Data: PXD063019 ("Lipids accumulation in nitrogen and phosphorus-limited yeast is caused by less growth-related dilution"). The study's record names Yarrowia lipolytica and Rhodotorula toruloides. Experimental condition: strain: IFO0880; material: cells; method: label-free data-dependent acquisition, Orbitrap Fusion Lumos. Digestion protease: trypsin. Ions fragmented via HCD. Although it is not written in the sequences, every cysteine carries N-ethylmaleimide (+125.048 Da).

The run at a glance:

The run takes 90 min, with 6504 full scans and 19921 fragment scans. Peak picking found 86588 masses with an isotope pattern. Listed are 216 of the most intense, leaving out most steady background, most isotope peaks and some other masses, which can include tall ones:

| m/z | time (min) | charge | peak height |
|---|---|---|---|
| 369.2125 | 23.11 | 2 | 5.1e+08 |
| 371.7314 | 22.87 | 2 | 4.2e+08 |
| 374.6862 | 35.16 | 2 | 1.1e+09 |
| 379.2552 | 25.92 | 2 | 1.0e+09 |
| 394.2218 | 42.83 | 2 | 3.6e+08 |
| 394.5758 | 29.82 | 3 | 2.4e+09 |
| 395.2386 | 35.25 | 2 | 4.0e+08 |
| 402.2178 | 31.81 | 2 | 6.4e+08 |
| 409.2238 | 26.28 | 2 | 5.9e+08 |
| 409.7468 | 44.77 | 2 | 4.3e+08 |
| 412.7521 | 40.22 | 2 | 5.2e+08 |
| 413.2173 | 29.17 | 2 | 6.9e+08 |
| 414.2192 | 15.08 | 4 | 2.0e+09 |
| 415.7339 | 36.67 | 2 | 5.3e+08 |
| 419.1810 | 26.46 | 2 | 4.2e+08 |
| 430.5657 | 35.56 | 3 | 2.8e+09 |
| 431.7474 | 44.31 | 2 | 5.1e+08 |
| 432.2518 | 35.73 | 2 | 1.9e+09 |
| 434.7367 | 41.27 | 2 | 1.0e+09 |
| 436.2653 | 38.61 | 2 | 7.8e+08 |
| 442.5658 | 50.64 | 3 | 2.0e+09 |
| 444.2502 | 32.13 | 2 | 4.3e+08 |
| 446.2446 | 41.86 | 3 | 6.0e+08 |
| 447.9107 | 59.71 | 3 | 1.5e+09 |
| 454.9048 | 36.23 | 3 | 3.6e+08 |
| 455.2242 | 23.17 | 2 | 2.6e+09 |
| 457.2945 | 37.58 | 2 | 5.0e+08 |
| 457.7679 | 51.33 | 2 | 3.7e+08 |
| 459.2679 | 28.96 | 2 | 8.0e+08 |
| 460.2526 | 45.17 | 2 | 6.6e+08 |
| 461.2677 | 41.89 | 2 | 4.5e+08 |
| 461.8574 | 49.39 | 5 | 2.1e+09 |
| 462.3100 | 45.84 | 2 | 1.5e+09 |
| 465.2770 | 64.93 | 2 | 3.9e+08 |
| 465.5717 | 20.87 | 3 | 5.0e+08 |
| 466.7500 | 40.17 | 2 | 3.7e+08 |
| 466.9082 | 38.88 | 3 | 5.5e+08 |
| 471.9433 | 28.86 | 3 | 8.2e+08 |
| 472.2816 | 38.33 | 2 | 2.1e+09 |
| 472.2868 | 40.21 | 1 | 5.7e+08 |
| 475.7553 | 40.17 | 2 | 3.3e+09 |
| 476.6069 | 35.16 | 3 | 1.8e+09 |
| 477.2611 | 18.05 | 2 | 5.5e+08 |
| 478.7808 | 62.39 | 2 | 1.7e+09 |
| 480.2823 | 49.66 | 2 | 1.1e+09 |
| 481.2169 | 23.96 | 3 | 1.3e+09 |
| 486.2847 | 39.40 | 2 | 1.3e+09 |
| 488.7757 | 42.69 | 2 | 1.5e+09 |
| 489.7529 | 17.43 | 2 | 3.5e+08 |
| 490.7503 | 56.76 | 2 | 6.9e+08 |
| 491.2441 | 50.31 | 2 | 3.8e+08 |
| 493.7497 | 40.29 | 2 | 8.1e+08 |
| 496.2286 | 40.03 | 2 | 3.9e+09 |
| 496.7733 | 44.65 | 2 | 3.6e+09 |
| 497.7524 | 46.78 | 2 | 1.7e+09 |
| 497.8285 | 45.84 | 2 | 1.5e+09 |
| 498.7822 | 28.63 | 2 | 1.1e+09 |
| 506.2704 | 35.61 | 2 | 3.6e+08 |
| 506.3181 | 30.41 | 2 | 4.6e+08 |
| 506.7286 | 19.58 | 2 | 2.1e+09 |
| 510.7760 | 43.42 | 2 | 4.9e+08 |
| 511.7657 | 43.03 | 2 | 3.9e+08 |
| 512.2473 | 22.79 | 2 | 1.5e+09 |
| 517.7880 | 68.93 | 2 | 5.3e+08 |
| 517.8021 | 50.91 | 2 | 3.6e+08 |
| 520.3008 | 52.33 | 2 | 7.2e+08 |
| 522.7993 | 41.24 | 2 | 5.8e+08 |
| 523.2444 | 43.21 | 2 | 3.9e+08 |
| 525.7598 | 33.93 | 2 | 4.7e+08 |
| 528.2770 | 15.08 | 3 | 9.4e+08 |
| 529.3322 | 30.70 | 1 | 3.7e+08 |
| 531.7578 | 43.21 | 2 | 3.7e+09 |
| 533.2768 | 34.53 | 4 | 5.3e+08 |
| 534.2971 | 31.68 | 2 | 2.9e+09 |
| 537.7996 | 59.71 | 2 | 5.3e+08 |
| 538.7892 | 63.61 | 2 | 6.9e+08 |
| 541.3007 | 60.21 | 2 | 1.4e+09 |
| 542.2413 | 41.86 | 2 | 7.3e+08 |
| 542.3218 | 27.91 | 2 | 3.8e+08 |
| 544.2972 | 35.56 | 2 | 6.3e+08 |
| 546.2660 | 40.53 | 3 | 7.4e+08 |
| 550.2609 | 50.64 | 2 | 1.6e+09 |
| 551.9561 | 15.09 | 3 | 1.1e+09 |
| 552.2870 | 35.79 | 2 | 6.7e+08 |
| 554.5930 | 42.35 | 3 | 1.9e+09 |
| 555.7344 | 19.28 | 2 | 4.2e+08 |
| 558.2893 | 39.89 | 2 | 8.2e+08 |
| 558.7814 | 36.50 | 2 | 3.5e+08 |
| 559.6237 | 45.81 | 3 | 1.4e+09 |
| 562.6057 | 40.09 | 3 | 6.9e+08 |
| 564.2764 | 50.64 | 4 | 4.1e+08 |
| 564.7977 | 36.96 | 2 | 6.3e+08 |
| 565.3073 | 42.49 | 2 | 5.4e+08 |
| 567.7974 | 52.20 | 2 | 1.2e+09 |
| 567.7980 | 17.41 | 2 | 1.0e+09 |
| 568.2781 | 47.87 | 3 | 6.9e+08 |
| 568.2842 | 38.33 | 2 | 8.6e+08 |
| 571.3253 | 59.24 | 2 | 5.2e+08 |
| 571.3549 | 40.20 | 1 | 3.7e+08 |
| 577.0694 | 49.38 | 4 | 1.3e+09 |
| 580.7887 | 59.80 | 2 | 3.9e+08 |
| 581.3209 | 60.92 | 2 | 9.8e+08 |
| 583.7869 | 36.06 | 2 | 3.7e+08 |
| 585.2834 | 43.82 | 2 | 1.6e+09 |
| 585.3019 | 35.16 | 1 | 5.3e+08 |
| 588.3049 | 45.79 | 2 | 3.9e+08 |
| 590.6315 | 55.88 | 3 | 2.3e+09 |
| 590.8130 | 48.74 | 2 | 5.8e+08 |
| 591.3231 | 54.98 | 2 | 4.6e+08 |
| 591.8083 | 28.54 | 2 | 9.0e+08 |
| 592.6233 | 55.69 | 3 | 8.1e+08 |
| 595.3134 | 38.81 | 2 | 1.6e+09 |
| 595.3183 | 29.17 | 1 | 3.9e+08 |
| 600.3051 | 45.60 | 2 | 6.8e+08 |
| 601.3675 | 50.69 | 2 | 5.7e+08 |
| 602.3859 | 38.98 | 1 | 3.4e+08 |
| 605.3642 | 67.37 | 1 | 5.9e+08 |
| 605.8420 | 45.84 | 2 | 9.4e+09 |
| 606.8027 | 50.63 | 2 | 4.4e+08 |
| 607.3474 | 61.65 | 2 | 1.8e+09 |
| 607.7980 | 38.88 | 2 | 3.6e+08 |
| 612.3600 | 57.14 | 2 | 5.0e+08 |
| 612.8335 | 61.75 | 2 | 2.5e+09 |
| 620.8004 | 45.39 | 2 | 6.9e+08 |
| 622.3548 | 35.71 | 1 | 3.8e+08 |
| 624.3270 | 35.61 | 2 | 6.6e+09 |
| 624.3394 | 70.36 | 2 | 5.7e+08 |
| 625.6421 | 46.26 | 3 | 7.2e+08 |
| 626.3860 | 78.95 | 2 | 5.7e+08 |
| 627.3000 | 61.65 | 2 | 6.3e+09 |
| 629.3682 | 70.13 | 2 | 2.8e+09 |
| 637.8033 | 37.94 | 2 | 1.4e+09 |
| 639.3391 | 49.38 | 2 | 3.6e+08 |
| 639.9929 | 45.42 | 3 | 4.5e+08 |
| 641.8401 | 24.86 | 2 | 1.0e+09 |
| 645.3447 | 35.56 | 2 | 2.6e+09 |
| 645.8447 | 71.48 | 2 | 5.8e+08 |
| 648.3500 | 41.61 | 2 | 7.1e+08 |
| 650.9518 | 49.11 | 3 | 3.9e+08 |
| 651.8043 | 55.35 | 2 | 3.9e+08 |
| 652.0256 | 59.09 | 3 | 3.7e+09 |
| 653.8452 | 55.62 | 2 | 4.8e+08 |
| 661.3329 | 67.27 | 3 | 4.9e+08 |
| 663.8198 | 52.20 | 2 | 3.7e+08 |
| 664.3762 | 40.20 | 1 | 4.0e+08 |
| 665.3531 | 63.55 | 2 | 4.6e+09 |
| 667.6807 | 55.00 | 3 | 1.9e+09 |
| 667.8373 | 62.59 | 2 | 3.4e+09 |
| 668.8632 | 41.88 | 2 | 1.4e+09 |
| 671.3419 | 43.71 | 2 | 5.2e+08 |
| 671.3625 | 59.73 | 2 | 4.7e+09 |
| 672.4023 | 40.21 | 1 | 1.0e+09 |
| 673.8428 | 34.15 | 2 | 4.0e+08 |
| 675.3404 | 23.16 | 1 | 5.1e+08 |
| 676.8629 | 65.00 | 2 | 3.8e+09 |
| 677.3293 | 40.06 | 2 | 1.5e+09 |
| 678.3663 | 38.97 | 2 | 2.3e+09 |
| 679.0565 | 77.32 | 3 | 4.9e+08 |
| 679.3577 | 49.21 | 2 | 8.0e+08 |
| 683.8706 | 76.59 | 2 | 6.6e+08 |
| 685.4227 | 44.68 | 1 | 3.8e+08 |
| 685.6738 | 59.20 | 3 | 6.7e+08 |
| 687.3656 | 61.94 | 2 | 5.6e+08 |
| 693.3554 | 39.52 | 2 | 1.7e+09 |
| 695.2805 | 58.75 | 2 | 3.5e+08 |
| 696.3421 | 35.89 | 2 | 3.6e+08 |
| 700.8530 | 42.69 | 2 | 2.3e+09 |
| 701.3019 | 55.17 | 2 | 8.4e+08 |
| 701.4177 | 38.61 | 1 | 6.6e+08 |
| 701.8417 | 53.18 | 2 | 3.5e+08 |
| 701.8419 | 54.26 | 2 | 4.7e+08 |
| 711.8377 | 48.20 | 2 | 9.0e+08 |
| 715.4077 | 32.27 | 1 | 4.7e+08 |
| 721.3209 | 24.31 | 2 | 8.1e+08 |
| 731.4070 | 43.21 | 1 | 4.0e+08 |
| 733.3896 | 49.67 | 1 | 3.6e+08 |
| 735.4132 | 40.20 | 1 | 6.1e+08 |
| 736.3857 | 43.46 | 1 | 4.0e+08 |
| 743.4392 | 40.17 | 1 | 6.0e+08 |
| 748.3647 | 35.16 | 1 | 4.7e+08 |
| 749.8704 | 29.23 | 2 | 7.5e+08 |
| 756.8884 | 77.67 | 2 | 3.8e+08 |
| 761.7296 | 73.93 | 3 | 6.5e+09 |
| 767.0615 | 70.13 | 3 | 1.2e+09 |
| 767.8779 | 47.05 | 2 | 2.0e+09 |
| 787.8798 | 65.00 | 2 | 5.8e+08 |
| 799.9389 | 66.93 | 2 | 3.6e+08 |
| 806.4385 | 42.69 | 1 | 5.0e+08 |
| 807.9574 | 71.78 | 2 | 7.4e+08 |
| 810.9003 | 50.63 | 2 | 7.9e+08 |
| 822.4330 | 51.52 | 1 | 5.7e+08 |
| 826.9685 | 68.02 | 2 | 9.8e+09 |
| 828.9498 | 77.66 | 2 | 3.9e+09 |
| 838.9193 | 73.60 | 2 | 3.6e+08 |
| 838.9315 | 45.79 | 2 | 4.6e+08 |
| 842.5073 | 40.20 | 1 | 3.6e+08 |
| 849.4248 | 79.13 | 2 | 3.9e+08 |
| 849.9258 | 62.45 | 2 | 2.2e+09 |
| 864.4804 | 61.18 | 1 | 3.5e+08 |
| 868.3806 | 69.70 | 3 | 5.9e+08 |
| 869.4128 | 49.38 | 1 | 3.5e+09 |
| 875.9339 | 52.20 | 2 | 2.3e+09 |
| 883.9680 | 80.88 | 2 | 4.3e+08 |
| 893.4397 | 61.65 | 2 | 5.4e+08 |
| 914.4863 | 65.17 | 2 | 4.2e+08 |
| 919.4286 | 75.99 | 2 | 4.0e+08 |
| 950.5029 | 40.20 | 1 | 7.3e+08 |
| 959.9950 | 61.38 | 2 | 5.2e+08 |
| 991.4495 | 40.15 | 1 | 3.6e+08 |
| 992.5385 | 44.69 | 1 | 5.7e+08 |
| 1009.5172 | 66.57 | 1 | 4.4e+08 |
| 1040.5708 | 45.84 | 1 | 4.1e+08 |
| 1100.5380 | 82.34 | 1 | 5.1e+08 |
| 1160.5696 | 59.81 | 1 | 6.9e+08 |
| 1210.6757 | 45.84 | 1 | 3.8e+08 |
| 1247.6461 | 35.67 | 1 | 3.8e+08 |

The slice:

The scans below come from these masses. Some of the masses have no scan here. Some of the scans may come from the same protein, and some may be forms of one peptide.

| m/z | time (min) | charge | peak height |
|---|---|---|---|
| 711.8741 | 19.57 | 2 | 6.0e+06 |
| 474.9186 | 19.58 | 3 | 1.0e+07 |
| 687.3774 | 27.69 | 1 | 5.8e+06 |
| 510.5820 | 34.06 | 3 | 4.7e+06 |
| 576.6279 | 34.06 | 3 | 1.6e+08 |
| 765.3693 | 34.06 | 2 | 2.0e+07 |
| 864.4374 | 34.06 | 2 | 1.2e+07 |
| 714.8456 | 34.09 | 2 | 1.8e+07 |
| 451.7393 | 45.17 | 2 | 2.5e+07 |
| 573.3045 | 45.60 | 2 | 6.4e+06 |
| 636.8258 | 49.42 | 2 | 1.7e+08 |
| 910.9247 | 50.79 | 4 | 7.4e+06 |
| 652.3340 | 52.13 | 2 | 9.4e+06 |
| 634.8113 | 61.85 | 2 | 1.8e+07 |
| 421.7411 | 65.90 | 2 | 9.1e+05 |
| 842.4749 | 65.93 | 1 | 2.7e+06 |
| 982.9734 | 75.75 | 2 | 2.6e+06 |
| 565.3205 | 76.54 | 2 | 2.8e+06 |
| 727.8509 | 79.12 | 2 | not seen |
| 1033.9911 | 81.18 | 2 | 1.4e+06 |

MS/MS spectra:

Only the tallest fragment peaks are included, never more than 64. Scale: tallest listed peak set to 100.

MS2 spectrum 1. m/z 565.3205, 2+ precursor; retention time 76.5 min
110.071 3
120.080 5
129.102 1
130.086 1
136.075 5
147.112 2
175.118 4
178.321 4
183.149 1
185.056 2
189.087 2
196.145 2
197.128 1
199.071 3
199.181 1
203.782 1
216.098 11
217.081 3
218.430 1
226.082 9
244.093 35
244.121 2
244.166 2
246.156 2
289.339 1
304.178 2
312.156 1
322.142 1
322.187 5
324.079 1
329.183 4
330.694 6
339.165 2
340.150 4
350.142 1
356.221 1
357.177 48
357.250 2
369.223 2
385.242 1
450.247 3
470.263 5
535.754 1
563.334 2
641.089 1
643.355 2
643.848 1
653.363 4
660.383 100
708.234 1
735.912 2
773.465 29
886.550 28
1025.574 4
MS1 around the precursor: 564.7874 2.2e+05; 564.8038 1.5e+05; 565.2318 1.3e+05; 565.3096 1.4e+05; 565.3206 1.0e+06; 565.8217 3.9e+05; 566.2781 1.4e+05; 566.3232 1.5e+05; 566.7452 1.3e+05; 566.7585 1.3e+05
Best hit: NELLPLFQR
Conf.: confident
Peaks accounted for:
* 120.080 = F immonium
* 175.118 = y(1)
* 216.098 = a(2)
* 226.082 = b(2)-H2O
* 244.093 = b(2)
* 329.183 = a(3)
* 330.694 = y(5)++
* 339.165 = b(3)-H2O
* 340.150 = b(3)-NH3
* 357.177 = b(3)
* 450.247 = y(3)
* 470.263 = b(4)
* 563.334 = y(4)
* 643.355 = y(5)-NH3
* 660.383 = y(5)
* 773.465 = y(6)
* 886.550 = y(7)

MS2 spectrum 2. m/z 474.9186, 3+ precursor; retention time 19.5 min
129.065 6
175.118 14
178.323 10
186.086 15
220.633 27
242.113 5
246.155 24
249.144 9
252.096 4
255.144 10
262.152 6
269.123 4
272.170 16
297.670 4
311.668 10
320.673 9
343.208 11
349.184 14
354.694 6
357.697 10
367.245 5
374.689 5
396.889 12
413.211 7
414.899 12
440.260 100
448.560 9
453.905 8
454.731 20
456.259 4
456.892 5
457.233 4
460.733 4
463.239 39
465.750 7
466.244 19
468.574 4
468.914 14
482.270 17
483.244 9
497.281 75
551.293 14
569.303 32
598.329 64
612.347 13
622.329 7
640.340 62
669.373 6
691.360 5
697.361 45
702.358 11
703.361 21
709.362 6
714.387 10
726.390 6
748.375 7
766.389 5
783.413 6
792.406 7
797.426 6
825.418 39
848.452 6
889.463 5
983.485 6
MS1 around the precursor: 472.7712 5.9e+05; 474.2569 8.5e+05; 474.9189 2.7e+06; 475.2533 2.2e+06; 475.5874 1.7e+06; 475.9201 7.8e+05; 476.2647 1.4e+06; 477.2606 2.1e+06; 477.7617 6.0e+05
Best hit: RPIDSAGQTGPAPR
Conf.: confident
Peaks accounted for:
* 129.065 = internal-AG
* 175.118 = y(1)
* 186.086 = internal-GQ
* 220.633 = y(4)++
* 249.144 = y(5)++
* 255.144 = y(2)-NH3
* 272.170 = y(2)
* 311.668 = b(6)-H2O++
* 320.673 = b(6)++
* 343.208 = y(3)
* 349.184 = b(7)++
* 354.694 = y(7)-H2O++
* 367.245 = b(3)
* 413.211 = b(8)++
* 440.260 = y(4)
* 454.731 = b(9)-H2O++
* 468.914 = prec-H2O+++
* 482.270 = b(4)
* 483.244 = b(10)-H2O++
* 497.281 = y(5)
* 551.293 = b(5)-H2O
* 569.303 = b(5)
* 598.329 = y(6)
* 612.347 = a(6)
* 622.329 = b(6)-H2O
* 640.340 = b(6)
* 697.361 = b(7)
* 709.362 = y(7)-NH3
* 726.390 = y(7)
* 766.389 = y(8)-NH3
* 783.413 = y(8)
* 797.426 = a(8)
* 825.418 = b(8)
* 983.485 = b(10)

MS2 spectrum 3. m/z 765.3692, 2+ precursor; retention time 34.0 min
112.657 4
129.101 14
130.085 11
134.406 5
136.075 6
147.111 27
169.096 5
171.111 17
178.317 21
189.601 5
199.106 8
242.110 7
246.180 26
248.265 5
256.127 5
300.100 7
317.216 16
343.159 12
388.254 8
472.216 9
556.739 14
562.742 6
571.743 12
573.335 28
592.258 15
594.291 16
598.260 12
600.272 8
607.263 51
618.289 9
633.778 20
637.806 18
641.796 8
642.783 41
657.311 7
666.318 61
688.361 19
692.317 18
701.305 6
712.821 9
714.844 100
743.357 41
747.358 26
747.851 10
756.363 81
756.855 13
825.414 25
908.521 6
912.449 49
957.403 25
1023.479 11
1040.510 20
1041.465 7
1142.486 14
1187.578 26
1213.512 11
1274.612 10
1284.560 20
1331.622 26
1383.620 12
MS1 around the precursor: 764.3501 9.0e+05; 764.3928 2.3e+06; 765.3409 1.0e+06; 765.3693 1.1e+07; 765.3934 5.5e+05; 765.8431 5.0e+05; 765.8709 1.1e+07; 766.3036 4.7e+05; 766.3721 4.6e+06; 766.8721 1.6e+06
Best hit: TPGSFQSHDGQAAVK
Conf.: confident
Peaks accounted for:
* 129.101 = y(1)-H2O
* 130.085 = y(1)-NH3
* 147.111 = y(1)
* 171.111 = a(2)
* 199.106 = b(2)
* 242.110 = internal-PGS
* 246.180 = y(2)
* 256.127 = b(3)
* 317.216 = y(3)
* 343.159 = b(4)
* 388.254 = y(4)
* 472.216 = b(5)-H2O
* 562.742 = b(11)-H2O++
* 571.743 = b(11)++
* 573.335 = y(6)
* 594.291 = y(11)++
* 598.260 = b(12)-H2O++
* 600.272 = b(6)-H2O
* 607.263 = b(12)++
* 618.289 = b(6)
* 633.778 = b(13)-H2O++
* 637.806 = y(12)++
* 642.783 = b(13)++
* 657.311 = y(13)-H2O++
* 666.318 = y(13)++
* 688.361 = y(7)
* 692.317 = b(14)++
* 714.844 = y(14)++
* 756.363 = prec-H2O++
* 756.855 = prec-NH3++
* 825.414 = y(8)
* 912.449 = y(9)
* 957.403 = b(9)
* 1023.479 = y(10)-NH3
* 1040.510 = y(10)
* 1142.486 = b(11)
* 1187.578 = y(11)
* 1213.512 = b(12)
* 1274.612 = y(12)
* 1284.560 = b(13)
* 1331.622 = y(13)
* 1383.620 = b(14)

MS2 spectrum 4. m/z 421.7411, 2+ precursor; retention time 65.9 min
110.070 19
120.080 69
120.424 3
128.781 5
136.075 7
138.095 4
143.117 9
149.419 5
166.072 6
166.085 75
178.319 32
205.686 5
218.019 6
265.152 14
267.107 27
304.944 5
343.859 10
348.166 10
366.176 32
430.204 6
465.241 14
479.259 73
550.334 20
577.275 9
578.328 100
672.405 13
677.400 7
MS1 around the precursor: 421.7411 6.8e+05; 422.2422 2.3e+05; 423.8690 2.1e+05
Best hit: HEVIVVF
Conf.: confident
Peaks accounted for:
* 110.070 = H immonium
* 120.080 = F immonium
* 166.085 = y(1)
* 265.152 = y(2)
* 267.107 = b(2)
* 348.166 = b(3)-H2O
* 366.176 = b(3)
* 479.259 = b(4)
* 550.334 = a(5)
* 578.328 = b(5)
* 677.400 = b(6)

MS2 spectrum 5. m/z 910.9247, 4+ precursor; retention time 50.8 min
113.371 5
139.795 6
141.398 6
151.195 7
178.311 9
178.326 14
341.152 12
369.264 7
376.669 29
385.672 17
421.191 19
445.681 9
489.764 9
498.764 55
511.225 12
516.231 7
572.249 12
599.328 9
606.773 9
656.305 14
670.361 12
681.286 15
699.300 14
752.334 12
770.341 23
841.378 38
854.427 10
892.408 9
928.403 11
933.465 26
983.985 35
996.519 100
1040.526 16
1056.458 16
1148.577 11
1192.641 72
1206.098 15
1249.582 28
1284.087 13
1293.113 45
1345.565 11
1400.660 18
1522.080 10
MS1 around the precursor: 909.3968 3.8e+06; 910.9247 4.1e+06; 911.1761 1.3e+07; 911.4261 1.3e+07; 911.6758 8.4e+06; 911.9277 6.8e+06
Best hit: HASSGASTAASQSSDSEITGTGWNSAPVPGTAASSIHR
Conf.: probable
Peaks accounted for:
* 341.152 = b(8)-H2O++
* 376.669 = b(9)-H2O++
* 385.672 = b(9)++
* 421.191 = b(10)++
* 489.764 = y(10)-H2O++
* 498.764 = y(10)++
* 511.225 = b(6)
* 572.249 = b(13)++
* 599.328 = y(5)
* 606.773 = b(14)-H2O++
* 670.361 = y(6)
* 681.286 = b(8)-H2O
* 699.300 = b(8)
* 752.334 = b(9)-H2O
* 770.341 = b(9)
* 841.378 = b(10)
* 854.427 = y(17)++
* 928.403 = b(11)
* 933.465 = y(19)++
* 983.985 = y(20)++
* 996.519 = y(10)
* 1040.526 = y(21)++
* 1056.458 = b(12)
* 1148.577 = y(23)++
* 1192.641 = y(12)
* 1206.098 = y(24)++
* 1249.582 = y(25)++
* 1284.087 = y(26)-H2O++
* 1293.113 = y(26)++
* 1345.565 = b(15)
* 1400.660 = y(28)++

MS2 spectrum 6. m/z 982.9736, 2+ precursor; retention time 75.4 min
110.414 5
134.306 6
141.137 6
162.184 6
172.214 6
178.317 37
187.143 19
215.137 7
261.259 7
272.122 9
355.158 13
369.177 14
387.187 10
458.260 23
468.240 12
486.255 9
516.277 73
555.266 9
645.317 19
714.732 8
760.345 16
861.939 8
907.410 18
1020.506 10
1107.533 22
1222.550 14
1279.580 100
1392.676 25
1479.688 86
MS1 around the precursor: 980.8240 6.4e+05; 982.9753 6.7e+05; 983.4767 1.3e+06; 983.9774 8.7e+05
Best hit: TLDGVSIGN[+0.9840]SLFDEPGSQK
Conf.: confident
Peaks accounted for:
* 187.143 = a(2)
* 215.137 = b(2)
* 272.122 = internal-DGV
* 369.177 = b(4)-H2O
* 387.187 = b(4)
* 458.260 = a(5)
* 468.240 = b(5)-H2O
* 486.255 = b(5)
* 516.277 = y(5)
* 645.317 = y(6)
* 760.345 = y(7)
* 907.410 = y(8)
* 1020.506 = y(9)
* 1107.533 = y(10)
* 1222.550 = y(11)
* 1279.580 = y(12)
* 1392.676 = y(13)
* 1479.688 = y(14)

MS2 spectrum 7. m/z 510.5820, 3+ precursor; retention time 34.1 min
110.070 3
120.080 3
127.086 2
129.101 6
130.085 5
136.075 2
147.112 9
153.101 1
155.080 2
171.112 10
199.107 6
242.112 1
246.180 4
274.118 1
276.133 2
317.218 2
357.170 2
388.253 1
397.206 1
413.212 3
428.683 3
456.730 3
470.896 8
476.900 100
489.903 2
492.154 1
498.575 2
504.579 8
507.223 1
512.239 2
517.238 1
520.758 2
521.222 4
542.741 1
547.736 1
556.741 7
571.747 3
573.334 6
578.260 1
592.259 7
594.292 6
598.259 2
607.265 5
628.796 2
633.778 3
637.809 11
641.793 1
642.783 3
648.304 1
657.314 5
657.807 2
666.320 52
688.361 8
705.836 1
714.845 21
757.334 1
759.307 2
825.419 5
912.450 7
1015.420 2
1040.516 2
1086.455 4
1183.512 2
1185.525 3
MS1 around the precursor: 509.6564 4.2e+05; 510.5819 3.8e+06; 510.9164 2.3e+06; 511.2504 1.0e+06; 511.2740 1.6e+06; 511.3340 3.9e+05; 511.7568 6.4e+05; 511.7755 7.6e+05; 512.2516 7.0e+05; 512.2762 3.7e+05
The same neutral mass as scan 3, in a different charge state and at about the same time. Recurring here: scan 3's y(7), y(8), y(9), y(10), y(11)++, y(12)++, y(13)++ and y(14)++.
Best hit: TPGSFQSHDGQAAVK
Conf.: confident
Peaks accounted for:
* 110.070 = H immonium
* 120.080 = F immonium
* 127.086 = internal-PG-CO
* 129.101 = y(1)-H2O
* 130.085 = y(1)-NH3
* 147.112 = y(1)
* 155.080 = internal-PG
* 171.112 = a(2)
* 199.107 = b(2)
* 242.112 = internal-PGS
* 246.180 = y(2)
* 276.133 = internal-FQ
* 317.218 = y(3)
* 388.253 = y(4)
* 413.212 = y(8)++
* 456.730 = y(9)++
* 476.900 = y(14)+++
* 504.579 = prec-H2O+++
* 512.239 = y(10)-NH3++
* 517.238 = internal-PGSFQ
* 520.758 = y(10)++
* 571.747 = b(11)++
* 573.334 = y(6)
* 594.292 = y(11)++
* 598.259 = b(12)-H2O++
* 607.265 = b(12)++
* 633.778 = b(13)-H2O++
* 637.809 = y(12)++
* 642.783 = b(13)++
* 657.314 = y(13)-H2O++
* 657.807 = y(13)-NH3++
* 666.320 = y(13)++
* 688.361 = y(7)
* 705.836 = y(14)-H2O++
* 714.845 = y(14)++
* 825.419 = y(8)
* 912.450 = y(9)
* 1040.516 = y(10)

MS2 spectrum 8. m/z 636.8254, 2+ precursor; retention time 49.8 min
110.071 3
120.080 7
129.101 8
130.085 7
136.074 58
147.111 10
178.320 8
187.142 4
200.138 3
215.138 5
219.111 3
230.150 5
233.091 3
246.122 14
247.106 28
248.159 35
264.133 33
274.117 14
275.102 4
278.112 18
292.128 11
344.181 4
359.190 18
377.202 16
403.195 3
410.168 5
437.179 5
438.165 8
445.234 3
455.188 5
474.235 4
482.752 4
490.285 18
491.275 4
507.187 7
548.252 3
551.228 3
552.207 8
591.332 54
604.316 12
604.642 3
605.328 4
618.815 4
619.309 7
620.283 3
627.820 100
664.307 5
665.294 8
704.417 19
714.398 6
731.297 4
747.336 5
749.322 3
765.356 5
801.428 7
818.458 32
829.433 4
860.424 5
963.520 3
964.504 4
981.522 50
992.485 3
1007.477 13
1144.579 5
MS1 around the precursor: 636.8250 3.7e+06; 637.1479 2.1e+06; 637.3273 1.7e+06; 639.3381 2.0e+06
Best hit: QYYNITIETK
Conf.: confident
Peaks accounted for:
* 129.101 = y(1)-H2O
* 130.085 = y(1)-NH3
* 136.074 = Y immonium
* 147.111 = y(1)
* 187.142 = internal-IT-CO
* 215.138 = internal-IT
* 230.150 = y(2)-H2O
* 248.159 = y(2)
* 264.133 = a(2)
* 274.117 = b(2)-H2O
* 275.102 = b(2)-NH3
* 278.112 = internal-YN
* 292.128 = b(2)
* 344.181 = internal-TIE
* 359.190 = y(3)-H2O
* 377.202 = y(3)
* 437.179 = b(3)-H2O
* 438.165 = b(3)-NH3
* 455.188 = b(3)
* 482.752 = y(8)-NH3++
* 490.285 = y(4)
* 551.228 = b(4)-H2O
* 552.207 = b(4)-NH3
* 591.332 = y(5)
* 627.820 = prec-H2O++
* 664.307 = b(5)-H2O
* 665.294 = b(5)-NH3
* 704.417 = y(6)
* 765.356 = b(6)-H2O
* 801.428 = y(7)-NH3
* 818.458 = y(7)
* 963.520 = y(8)-H2O
* 964.504 = y(8)-NH3
* 981.522 = y(8)
* 1007.477 = b(8)-H2O
* 1144.579 = y(9)

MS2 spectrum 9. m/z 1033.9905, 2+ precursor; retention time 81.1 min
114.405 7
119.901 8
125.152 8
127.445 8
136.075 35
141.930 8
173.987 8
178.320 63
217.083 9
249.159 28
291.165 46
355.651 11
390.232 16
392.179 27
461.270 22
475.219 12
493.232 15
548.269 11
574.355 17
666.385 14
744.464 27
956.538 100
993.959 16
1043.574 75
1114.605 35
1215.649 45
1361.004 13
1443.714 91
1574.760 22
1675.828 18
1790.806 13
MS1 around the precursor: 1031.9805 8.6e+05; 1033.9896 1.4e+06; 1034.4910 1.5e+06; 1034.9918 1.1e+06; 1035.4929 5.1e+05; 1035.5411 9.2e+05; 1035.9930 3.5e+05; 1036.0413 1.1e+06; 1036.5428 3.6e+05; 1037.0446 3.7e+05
Best hit: YLDTMCTASPDGLLAVSGK
Conf.: confident
Peaks accounted for:
* 136.075 = Y immonium
* 217.083 = internal-DT
* 249.159 = a(2)
* 291.165 = y(3)
* 390.232 = y(4)
* 392.179 = b(3)
* 461.270 = y(5)
* 475.219 = b(4)-H2O
* 493.232 = b(4)
* 574.355 = y(6)
* 744.464 = y(8)
* 956.538 = y(10)
* 1043.574 = y(11)
* 1114.605 = y(12)
* 1215.649 = y(13)
* 1443.714 = y(14)
* 1574.760 = y(15)
* 1675.828 = y(16)
* 1790.806 = y(17)

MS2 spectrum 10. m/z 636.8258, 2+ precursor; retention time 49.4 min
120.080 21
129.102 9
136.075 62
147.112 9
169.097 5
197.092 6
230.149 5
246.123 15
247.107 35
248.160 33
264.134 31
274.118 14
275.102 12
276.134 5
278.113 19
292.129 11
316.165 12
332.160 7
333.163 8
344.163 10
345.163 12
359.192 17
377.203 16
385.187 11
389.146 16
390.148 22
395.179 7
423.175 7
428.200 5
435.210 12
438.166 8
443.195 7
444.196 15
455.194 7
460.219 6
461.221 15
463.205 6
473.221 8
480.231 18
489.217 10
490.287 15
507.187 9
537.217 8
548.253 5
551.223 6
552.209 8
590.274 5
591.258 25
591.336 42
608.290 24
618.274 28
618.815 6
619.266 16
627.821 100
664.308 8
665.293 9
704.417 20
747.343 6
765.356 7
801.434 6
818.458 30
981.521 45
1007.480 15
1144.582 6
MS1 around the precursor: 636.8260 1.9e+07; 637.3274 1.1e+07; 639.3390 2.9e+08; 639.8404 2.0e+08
The same precursor as scan 8 and at about the same time. Recurring here: scan 8's y(2), y(3), y(4), y(5), y(6), y(7), y(8) and y(9).
Best hit: QYYNITIETK
Conf.: confident
Peaks accounted for:
* 129.102 = y(1)-H2O
* 136.075 = Y immonium
* 147.112 = y(1)
* 230.149 = y(2)-H2O
* 248.160 = y(2)
* 264.134 = a(2)
* 274.118 = b(2)-H2O
* 275.102 = b(2)-NH3
* 278.113 = internal-YN
* 292.129 = b(2)
* 359.192 = y(3)-H2O
* 377.203 = y(3)
* 438.166 = b(3)-NH3
* 455.194 = b(3)
* 490.287 = y(4)
* 551.223 = b(4)-H2O
* 552.209 = b(4)-NH3
* 591.336 = y(5)
* 627.821 = prec-H2O++
* 664.308 = b(5)-H2O
* 665.293 = b(5)-NH3
* 704.417 = y(6)
* 765.356 = b(6)-H2O
* 801.434 = y(7)-NH3
* 818.458 = y(7)
* 981.521 = y(8)
* 1007.480 = b(8)-H2O
* 1144.582 = y(9)

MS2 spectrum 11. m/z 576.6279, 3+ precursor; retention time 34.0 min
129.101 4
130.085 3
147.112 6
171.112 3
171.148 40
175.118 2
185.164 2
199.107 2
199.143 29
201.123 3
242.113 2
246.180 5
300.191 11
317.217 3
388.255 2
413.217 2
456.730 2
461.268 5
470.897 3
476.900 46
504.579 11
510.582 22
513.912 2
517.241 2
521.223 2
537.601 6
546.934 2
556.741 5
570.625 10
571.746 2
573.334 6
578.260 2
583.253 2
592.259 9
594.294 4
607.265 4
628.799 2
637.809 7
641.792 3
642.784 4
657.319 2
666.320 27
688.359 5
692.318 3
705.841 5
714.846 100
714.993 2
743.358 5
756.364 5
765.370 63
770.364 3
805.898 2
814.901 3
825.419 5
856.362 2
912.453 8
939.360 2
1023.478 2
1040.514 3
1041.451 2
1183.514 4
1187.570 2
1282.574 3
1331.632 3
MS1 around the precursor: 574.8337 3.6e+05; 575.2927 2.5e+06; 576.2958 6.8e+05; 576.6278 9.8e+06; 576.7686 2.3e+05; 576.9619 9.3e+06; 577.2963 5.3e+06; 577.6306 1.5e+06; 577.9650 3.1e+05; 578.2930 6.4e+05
Compared with scan 7, this peptide measures about 198.14 Da heavier. The two peak together, so the shorter may have broken off the longer in the ion source. Recurring here: that scan's y(8)++, y(9), y(9)++, y(11)++, y(12)++, y(13)++, y(14)++ and y(14)+++.
Best hit: VVTPGSFQSHDGQAAVK
Conf.: confident
Peaks accounted for:
* 129.101 = y(1)-H2O
* 130.085 = y(1)-NH3
* 147.112 = y(1)
* 171.112 = internal-AV
* 171.148 = a(2)
* 199.107 = internal-TP
* 199.143 = b(2)
* 201.123 = internal-VT
* 242.113 = internal-PGS
* 246.180 = y(2)
* 300.191 = b(3)
* 317.217 = y(3)
* 388.255 = y(4)
* 413.217 = y(8)++
* 456.730 = y(9)++
* 476.900 = y(14)+++
* 510.582 = y(15)+++
* 517.241 = internal-PGSFQ
* 570.625 = prec-H2O+++
* 573.334 = y(6)
* 594.294 = y(11)++
* 628.799 = y(12)-H2O++
* 637.809 = y(12)++
* 657.319 = y(13)-H2O++
* 666.320 = y(13)++
* 688.359 = b(7)
* 705.841 = y(14)-H2O++
* 714.846 = y(14)++
* 756.364 = y(15)-H2O++
* 765.370 = y(15)++
* 805.898 = y(16)-H2O++
* 814.901 = y(16)++
* 825.419 = y(8)
* 912.453 = y(9)
* 1023.478 = b(10)-NH3
* 1040.514 = b(10)
* 1187.570 = y(11)
* 1331.632 = y(13)

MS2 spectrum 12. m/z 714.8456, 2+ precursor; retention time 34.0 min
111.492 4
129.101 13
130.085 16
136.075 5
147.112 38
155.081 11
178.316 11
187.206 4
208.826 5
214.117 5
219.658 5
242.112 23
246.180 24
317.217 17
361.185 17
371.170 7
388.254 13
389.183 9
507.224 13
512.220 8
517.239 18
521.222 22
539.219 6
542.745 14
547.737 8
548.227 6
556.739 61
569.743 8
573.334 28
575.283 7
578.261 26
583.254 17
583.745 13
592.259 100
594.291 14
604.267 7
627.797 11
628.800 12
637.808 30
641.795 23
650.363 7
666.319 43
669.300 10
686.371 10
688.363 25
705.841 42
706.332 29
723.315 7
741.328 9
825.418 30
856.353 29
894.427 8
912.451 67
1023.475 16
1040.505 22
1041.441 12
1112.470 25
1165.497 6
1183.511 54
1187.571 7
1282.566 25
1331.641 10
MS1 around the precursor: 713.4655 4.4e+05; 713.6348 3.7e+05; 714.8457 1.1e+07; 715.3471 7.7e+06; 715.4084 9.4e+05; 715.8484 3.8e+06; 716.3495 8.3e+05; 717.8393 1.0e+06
Compared with scan 3, the neutral mass is about 101.05 Da lighter. The two peak together, so the shorter may have broken off the longer in the ion source. Shared peaks include scan 3's y(8), y(9), y(10), y(11), y(11)++, y(12)++, y(13) and y(13)++. Moved by the same mass: that scan's b(3) to 155.081 (b(2) here), b(4) to 242.112 (b(3) here), b(6) to 517.239 (b(5) here), b(9) to 856.353 (b(8) here), b(11) to 1041.441 (b(10) here).
Best hit: PGSFQSHDGQAAVK
Conf.: confident
Peaks accounted for:
* 129.101 = y(1)-H2O
* 130.085 = y(1)-NH3
* 147.112 = y(1)
* 155.081 = b(2)
* 214.117 = a(3)
* 242.112 = b(3)
* 246.180 = y(2)
* 317.217 = y(3)
* 361.185 = a(4)
* 371.170 = b(7)++
* 388.254 = y(4)
* 389.183 = b(4)
* 512.220 = b(10)-H2O++
* 517.239 = b(5)
* 521.222 = b(10)++
* 547.737 = b(11)-H2O++
* 548.227 = b(11)-NH3++
* 556.739 = b(11)++
* 573.334 = y(6)
* 583.254 = b(12)-H2O++
* 583.745 = b(12)-NH3++
* 592.259 = b(12)++
* 594.291 = y(11)++
* 604.267 = b(6)
* 628.800 = y(12)-H2O++
* 637.808 = y(12)++
* 641.795 = b(13)++
* 666.319 = y(13)++
* 688.363 = y(7)
* 705.841 = prec-H2O++
* 706.332 = prec-NH3++
* 723.315 = b(7)-H2O
* 741.328 = b(7)
* 825.418 = y(8)
* 856.353 = b(8)
* 894.427 = y(9)-H2O
* 912.451 = y(9)
* 1023.475 = y(10)-NH3
* 1040.505 = y(10)
* 1041.441 = b(10)
* 1112.470 = b(11)
* 1165.497 = b(12)-H2O
* 1183.511 = b(12)
* 1187.571 = y(11)
* 1282.566 = b(13)
* 1331.641 = y(13)

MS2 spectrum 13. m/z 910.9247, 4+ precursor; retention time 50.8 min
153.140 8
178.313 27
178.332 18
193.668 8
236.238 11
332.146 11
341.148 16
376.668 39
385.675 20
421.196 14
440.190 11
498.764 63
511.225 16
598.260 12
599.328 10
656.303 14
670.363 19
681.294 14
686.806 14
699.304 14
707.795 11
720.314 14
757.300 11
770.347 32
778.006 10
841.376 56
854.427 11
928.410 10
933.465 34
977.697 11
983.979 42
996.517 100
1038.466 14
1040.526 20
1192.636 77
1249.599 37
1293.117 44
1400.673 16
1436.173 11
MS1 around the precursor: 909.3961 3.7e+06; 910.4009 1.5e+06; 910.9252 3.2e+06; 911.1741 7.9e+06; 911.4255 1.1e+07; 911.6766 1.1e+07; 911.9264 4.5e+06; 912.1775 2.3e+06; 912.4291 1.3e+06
Same precursor as scan 5 and at about the same time. Shared peaks include that scan's y(12), y(17)++, y(19)++, y(20)++, y(21)++, y(25)++, y(26)++ and y(28)++.
Best hit: HASSGASTAASQSSDSEITGTGWNSAPVPGTAASSIHR
Conf.: probable
Peaks accounted for:
* 341.148 = b(8)-H2O++
* 376.668 = b(9)-H2O++
* 385.675 = b(9)++
* 421.196 = b(10)++
* 440.190 = b(5)
* 498.764 = y(10)++
* 511.225 = b(6)
* 598.260 = b(7)
* 599.328 = y(5)
* 670.363 = y(6)
* 681.294 = b(8)-H2O
* 699.304 = b(8)
* 707.795 = b(16)-H2O++
* 770.347 = b(9)
* 841.376 = b(10)
* 854.427 = y(17)++
* 928.410 = b(11)
* 933.465 = y(19)++
* 983.979 = y(20)++
* 996.517 = y(10)
* 1038.466 = b(12)-H2O
* 1040.526 = y(21)++
* 1192.636 = y(12)
* 1249.599 = y(25)++
* 1293.117 = y(26)++
* 1400.673 = y(28)++
* 1436.173 = y(29)++

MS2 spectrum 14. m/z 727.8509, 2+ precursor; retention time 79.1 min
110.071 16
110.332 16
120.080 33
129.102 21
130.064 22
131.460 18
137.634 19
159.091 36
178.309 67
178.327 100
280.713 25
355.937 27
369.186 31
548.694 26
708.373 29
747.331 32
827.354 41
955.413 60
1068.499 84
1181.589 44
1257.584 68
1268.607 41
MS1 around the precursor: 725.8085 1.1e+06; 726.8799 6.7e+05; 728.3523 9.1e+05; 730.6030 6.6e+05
Best hit: WSLLQDSMAFEK
Conf.: probable
Peaks accounted for:
* 120.080 = F immonium
* 129.102 = y(1)-H2O
* 159.091 = W immonium
* 369.186 = b(3)-H2O
* 827.354 = y(7)
* 955.413 = y(8)
* 1068.499 = y(9)
* 1181.589 = y(10)
* 1268.607 = y(11)

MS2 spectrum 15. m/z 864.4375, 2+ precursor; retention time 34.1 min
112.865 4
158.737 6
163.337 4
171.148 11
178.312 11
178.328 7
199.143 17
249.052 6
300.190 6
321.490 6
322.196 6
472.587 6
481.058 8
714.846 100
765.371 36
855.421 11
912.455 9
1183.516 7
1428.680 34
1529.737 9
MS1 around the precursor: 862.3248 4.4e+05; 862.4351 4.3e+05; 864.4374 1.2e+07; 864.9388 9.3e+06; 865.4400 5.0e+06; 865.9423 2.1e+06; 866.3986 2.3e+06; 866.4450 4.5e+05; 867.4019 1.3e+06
The same neutral mass as scan 11, at another charge and at about the same time. Shared peaks include scan 11's b(2), b(3), y(9), y(14)++ and y(15)++.
Best hit: VVTPGSFQSHDGQAAVK
Conf.: possible
Peaks accounted for:
* 171.148 = a(2)
* 199.143 = b(2)
* 300.190 = b(3)
* 714.846 = y(14)++
* 765.371 = y(15)++
* 855.421 = prec-H2O++
* 912.455 = y(9)
* 1428.680 = y(14)
* 1529.737 = y(15)

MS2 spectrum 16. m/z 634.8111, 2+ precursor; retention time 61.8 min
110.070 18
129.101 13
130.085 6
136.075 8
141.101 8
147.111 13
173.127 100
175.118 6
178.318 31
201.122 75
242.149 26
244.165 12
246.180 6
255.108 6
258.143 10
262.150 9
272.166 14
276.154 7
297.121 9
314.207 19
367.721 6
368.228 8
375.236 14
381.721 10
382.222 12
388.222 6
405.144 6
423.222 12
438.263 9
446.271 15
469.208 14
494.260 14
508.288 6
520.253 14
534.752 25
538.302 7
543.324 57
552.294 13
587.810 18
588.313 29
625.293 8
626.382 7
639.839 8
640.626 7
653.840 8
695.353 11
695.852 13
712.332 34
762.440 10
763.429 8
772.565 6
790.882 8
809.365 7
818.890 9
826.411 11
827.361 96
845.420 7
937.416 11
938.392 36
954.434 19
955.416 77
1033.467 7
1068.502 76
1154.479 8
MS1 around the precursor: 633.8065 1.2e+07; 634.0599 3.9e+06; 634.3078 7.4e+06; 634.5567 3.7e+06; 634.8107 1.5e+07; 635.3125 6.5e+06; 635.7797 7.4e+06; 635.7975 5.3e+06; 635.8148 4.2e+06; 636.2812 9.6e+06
Against scan 14, this peptide measures about 186.08 Da lighter. Recurring here: that scan's y(7), y(8) and y(9).
Best hit: SLLQDSMAFEK
Conf.: confident
Peaks accounted for:
* 129.101 = y(1)-H2O
* 130.085 = y(1)-NH3
* 147.111 = y(1)
* 173.127 = a(2)
* 201.122 = b(2)
* 242.149 = internal-LQ
* 258.143 = y(2)-H2O
* 276.154 = y(2)
* 314.207 = b(3)
* 405.144 = internal-DSMA
* 423.222 = y(3)
* 469.208 = y(8)-H2O++
* 494.260 = y(4)
* 534.752 = y(9)++
* 625.293 = y(5)
* 712.332 = y(6)
* 827.361 = y(7)
* 937.416 = y(8)-H2O
* 938.392 = y(8)-NH3
* 955.416 = y(8)
* 1068.502 = y(9)

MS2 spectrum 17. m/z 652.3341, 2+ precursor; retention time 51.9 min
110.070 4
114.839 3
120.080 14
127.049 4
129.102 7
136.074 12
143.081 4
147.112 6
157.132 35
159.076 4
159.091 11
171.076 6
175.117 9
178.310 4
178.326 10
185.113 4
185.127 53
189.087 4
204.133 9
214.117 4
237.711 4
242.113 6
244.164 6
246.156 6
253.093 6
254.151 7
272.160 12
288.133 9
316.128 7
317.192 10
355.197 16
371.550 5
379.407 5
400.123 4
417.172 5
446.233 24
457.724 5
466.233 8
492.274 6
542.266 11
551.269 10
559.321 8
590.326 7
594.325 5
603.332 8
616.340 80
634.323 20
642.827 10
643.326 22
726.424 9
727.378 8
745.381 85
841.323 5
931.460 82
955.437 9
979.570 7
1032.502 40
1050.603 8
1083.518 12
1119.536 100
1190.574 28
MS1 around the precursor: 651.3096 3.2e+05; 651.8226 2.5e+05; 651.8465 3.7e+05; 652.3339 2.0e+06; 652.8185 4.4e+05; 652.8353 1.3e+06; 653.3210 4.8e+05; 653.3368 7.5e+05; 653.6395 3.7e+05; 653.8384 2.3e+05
Best hit: IASTWEGIQ[+0.9840]AAR
Conf.: confident
Peaks accounted for:
* 143.081 = internal-AA
* 157.132 = a(2)
* 159.076 = internal-AS
* 159.091 = W immonium
* 171.076 = internal-ST-H2O
* 175.117 = y(1)
* 185.127 = b(2)
* 189.087 = internal-ST
* 244.164 = a(3)
* 246.156 = y(2)
* 254.151 = b(3)-H2O
* 272.160 = b(3)
* 288.133 = internal-TW
* 316.128 = internal-WE
* 317.192 = y(3)
* 355.197 = b(4)-H2O
* 417.172 = internal-TWE
* 446.233 = y(4)
* 457.724 = y(8)-NH3++
* 466.233 = y(8)++
* 551.269 = y(10)-H2O++
* 559.321 = y(5)
* 616.340 = y(6)
* 643.326 = prec-H2O++
* 727.378 = y(7)-H2O
* 745.381 = y(7)
* 931.460 = y(8)
* 1032.502 = y(9)
* 1119.536 = y(10)
* 1190.574 = y(11)

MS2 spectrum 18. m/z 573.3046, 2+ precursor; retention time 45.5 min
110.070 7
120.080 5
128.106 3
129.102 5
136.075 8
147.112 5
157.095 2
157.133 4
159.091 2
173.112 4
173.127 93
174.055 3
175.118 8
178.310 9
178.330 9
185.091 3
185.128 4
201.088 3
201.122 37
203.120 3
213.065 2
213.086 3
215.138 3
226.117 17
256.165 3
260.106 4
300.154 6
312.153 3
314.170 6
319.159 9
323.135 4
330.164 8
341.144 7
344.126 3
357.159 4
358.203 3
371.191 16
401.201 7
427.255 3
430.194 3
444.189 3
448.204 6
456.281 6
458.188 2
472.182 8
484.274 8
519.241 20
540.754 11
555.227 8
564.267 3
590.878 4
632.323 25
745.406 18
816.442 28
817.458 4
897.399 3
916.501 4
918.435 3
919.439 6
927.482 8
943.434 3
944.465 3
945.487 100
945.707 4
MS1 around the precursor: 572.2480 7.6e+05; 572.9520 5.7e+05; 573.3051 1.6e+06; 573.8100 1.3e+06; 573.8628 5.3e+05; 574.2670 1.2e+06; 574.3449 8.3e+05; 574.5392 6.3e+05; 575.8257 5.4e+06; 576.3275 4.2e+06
Best hit: TVEAIIAEGDK
Conf.: confident
Peaks accounted for:
* 129.102 = y(1)-H2O
* 147.112 = y(1)
* 157.133 = internal-AI-CO
* 173.127 = a(2)
* 185.128 = internal-AI
* 201.088 = internal-EA
* 201.122 = b(2)
* 300.154 = internal-VEA
* 312.153 = b(3)-H2O
* 314.170 = internal-EAI
* 319.159 = y(3)
* 330.164 = b(3)
* 371.191 = internal-IAEG
* 401.201 = b(4)
* 427.255 = internal-EAII
* 430.194 = y(4)-H2O
* 448.204 = y(4)
* 519.241 = y(5)
* 632.323 = y(6)
* 745.406 = y(7)
* 816.442 = y(8)
* 927.482 = y(9)-H2O
* 945.487 = y(9)

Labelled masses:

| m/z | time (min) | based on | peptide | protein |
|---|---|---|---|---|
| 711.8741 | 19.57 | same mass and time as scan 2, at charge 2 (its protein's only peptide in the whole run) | RPIDSAGQTGPAPR | Mediator complex subunit 16 C-terminal domain-containing protein (A0A0K3CHA9) (rests on one peptide) |
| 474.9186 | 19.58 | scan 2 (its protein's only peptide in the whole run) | RPIDSAGQTGPAPR | Mediator complex subunit 16 C-terminal domain-containing protein (A0A0K3CHA9) (rests on one peptide) |
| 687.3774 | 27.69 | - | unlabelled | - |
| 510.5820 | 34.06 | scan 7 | TPGSFQSHDGQAAVK | FACT complex subunit POB3 (A0A0K3CQE5) |
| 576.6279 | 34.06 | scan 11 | VVTPGSFQSHDGQAAVK | FACT complex subunit POB3 (A0A0K3CQE5) |
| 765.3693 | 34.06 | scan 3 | TPGSFQSHDGQAAVK | FACT complex subunit POB3 (A0A0K3CQE5) |
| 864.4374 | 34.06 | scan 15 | VVTPGSFQSHDGQAAVK (uncertain) | FACT complex subunit POB3 (A0A0K3CQE5), if the peptide is right |
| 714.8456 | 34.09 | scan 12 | PGSFQSHDGQAAVK | FACT complex subunit POB3 (A0A0K3CQE5) |
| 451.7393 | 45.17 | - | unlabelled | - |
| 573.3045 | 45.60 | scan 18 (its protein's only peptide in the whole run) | TVEAIIAEGDK | Coronin (A0A0K3CBL6) (rests on one peptide) |
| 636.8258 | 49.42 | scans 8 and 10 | QYYNITIETK | FACT complex subunit POB3 (A0A0K3CQE5) |
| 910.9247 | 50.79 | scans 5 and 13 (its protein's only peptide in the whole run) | HASSGASTAASQSSDSEITGTGWNSAPVPGTAASSIHR | BY PROTMAP: gi|342319617|gb|EGU11564.1| putative Cyclin binding protein [Rhodotorula glutinis ATCC 204091] (A0A0K3CJJ1) (rests on one peptide) |
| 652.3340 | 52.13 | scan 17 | IASTWEGIQ[+0.9840]AAR | Transaldolase (A0A0K3CNM1) |
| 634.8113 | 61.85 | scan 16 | SLLQDSMAFEK | Transaldolase (A0A0K3CNM1) |
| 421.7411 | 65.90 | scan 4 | HEVIVVF | Ribosomal protein (A0A2T0AAZ1) |
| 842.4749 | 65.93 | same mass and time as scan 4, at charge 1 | HEVIVVF | Ribosomal protein (A0A2T0AAZ1) |
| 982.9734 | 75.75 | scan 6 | TLDGVSIGN[+0.9840]SLFDEPGSQK | Phosphoglycerate kinase (A0A061BI85) |
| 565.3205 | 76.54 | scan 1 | NELLPLFQR | Ribosomal protein (A0A2T0AAZ1) |
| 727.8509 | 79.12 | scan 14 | WSLLQDSMAFEK | Transaldolase (A0A0K3CNM1) |
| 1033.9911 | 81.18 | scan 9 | YLDTMCTASPDGLLAVSGK | Transaldolase (A0A0K3CNM1) |

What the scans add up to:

- Scans 1 and 4: 2 peptides of Ribosomal protein (AAT19DRAFT_14200, A0A2T0AAZ1). These scans cover residues 365-371 and 411-419 of its 533 residues.
- Scans 3, 7, 8, 10, 11 and 12: 4 peptides of FACT complex subunit POB3 (FGENESH: predicted gene_14.111, A0A0K3CQE5). These scans cover residues 89-98 and 376-392 of its 586 residues. Scan 15 may belong here too.
- Scans 9, 14, 16 and 17: 4 peptides of Transaldolase (FGENESH: predicted gene_12.96, A0A0K3CNM1). These scans cover residues 970-988, 1155-1166 and 1310-1321 of its 1345 residues.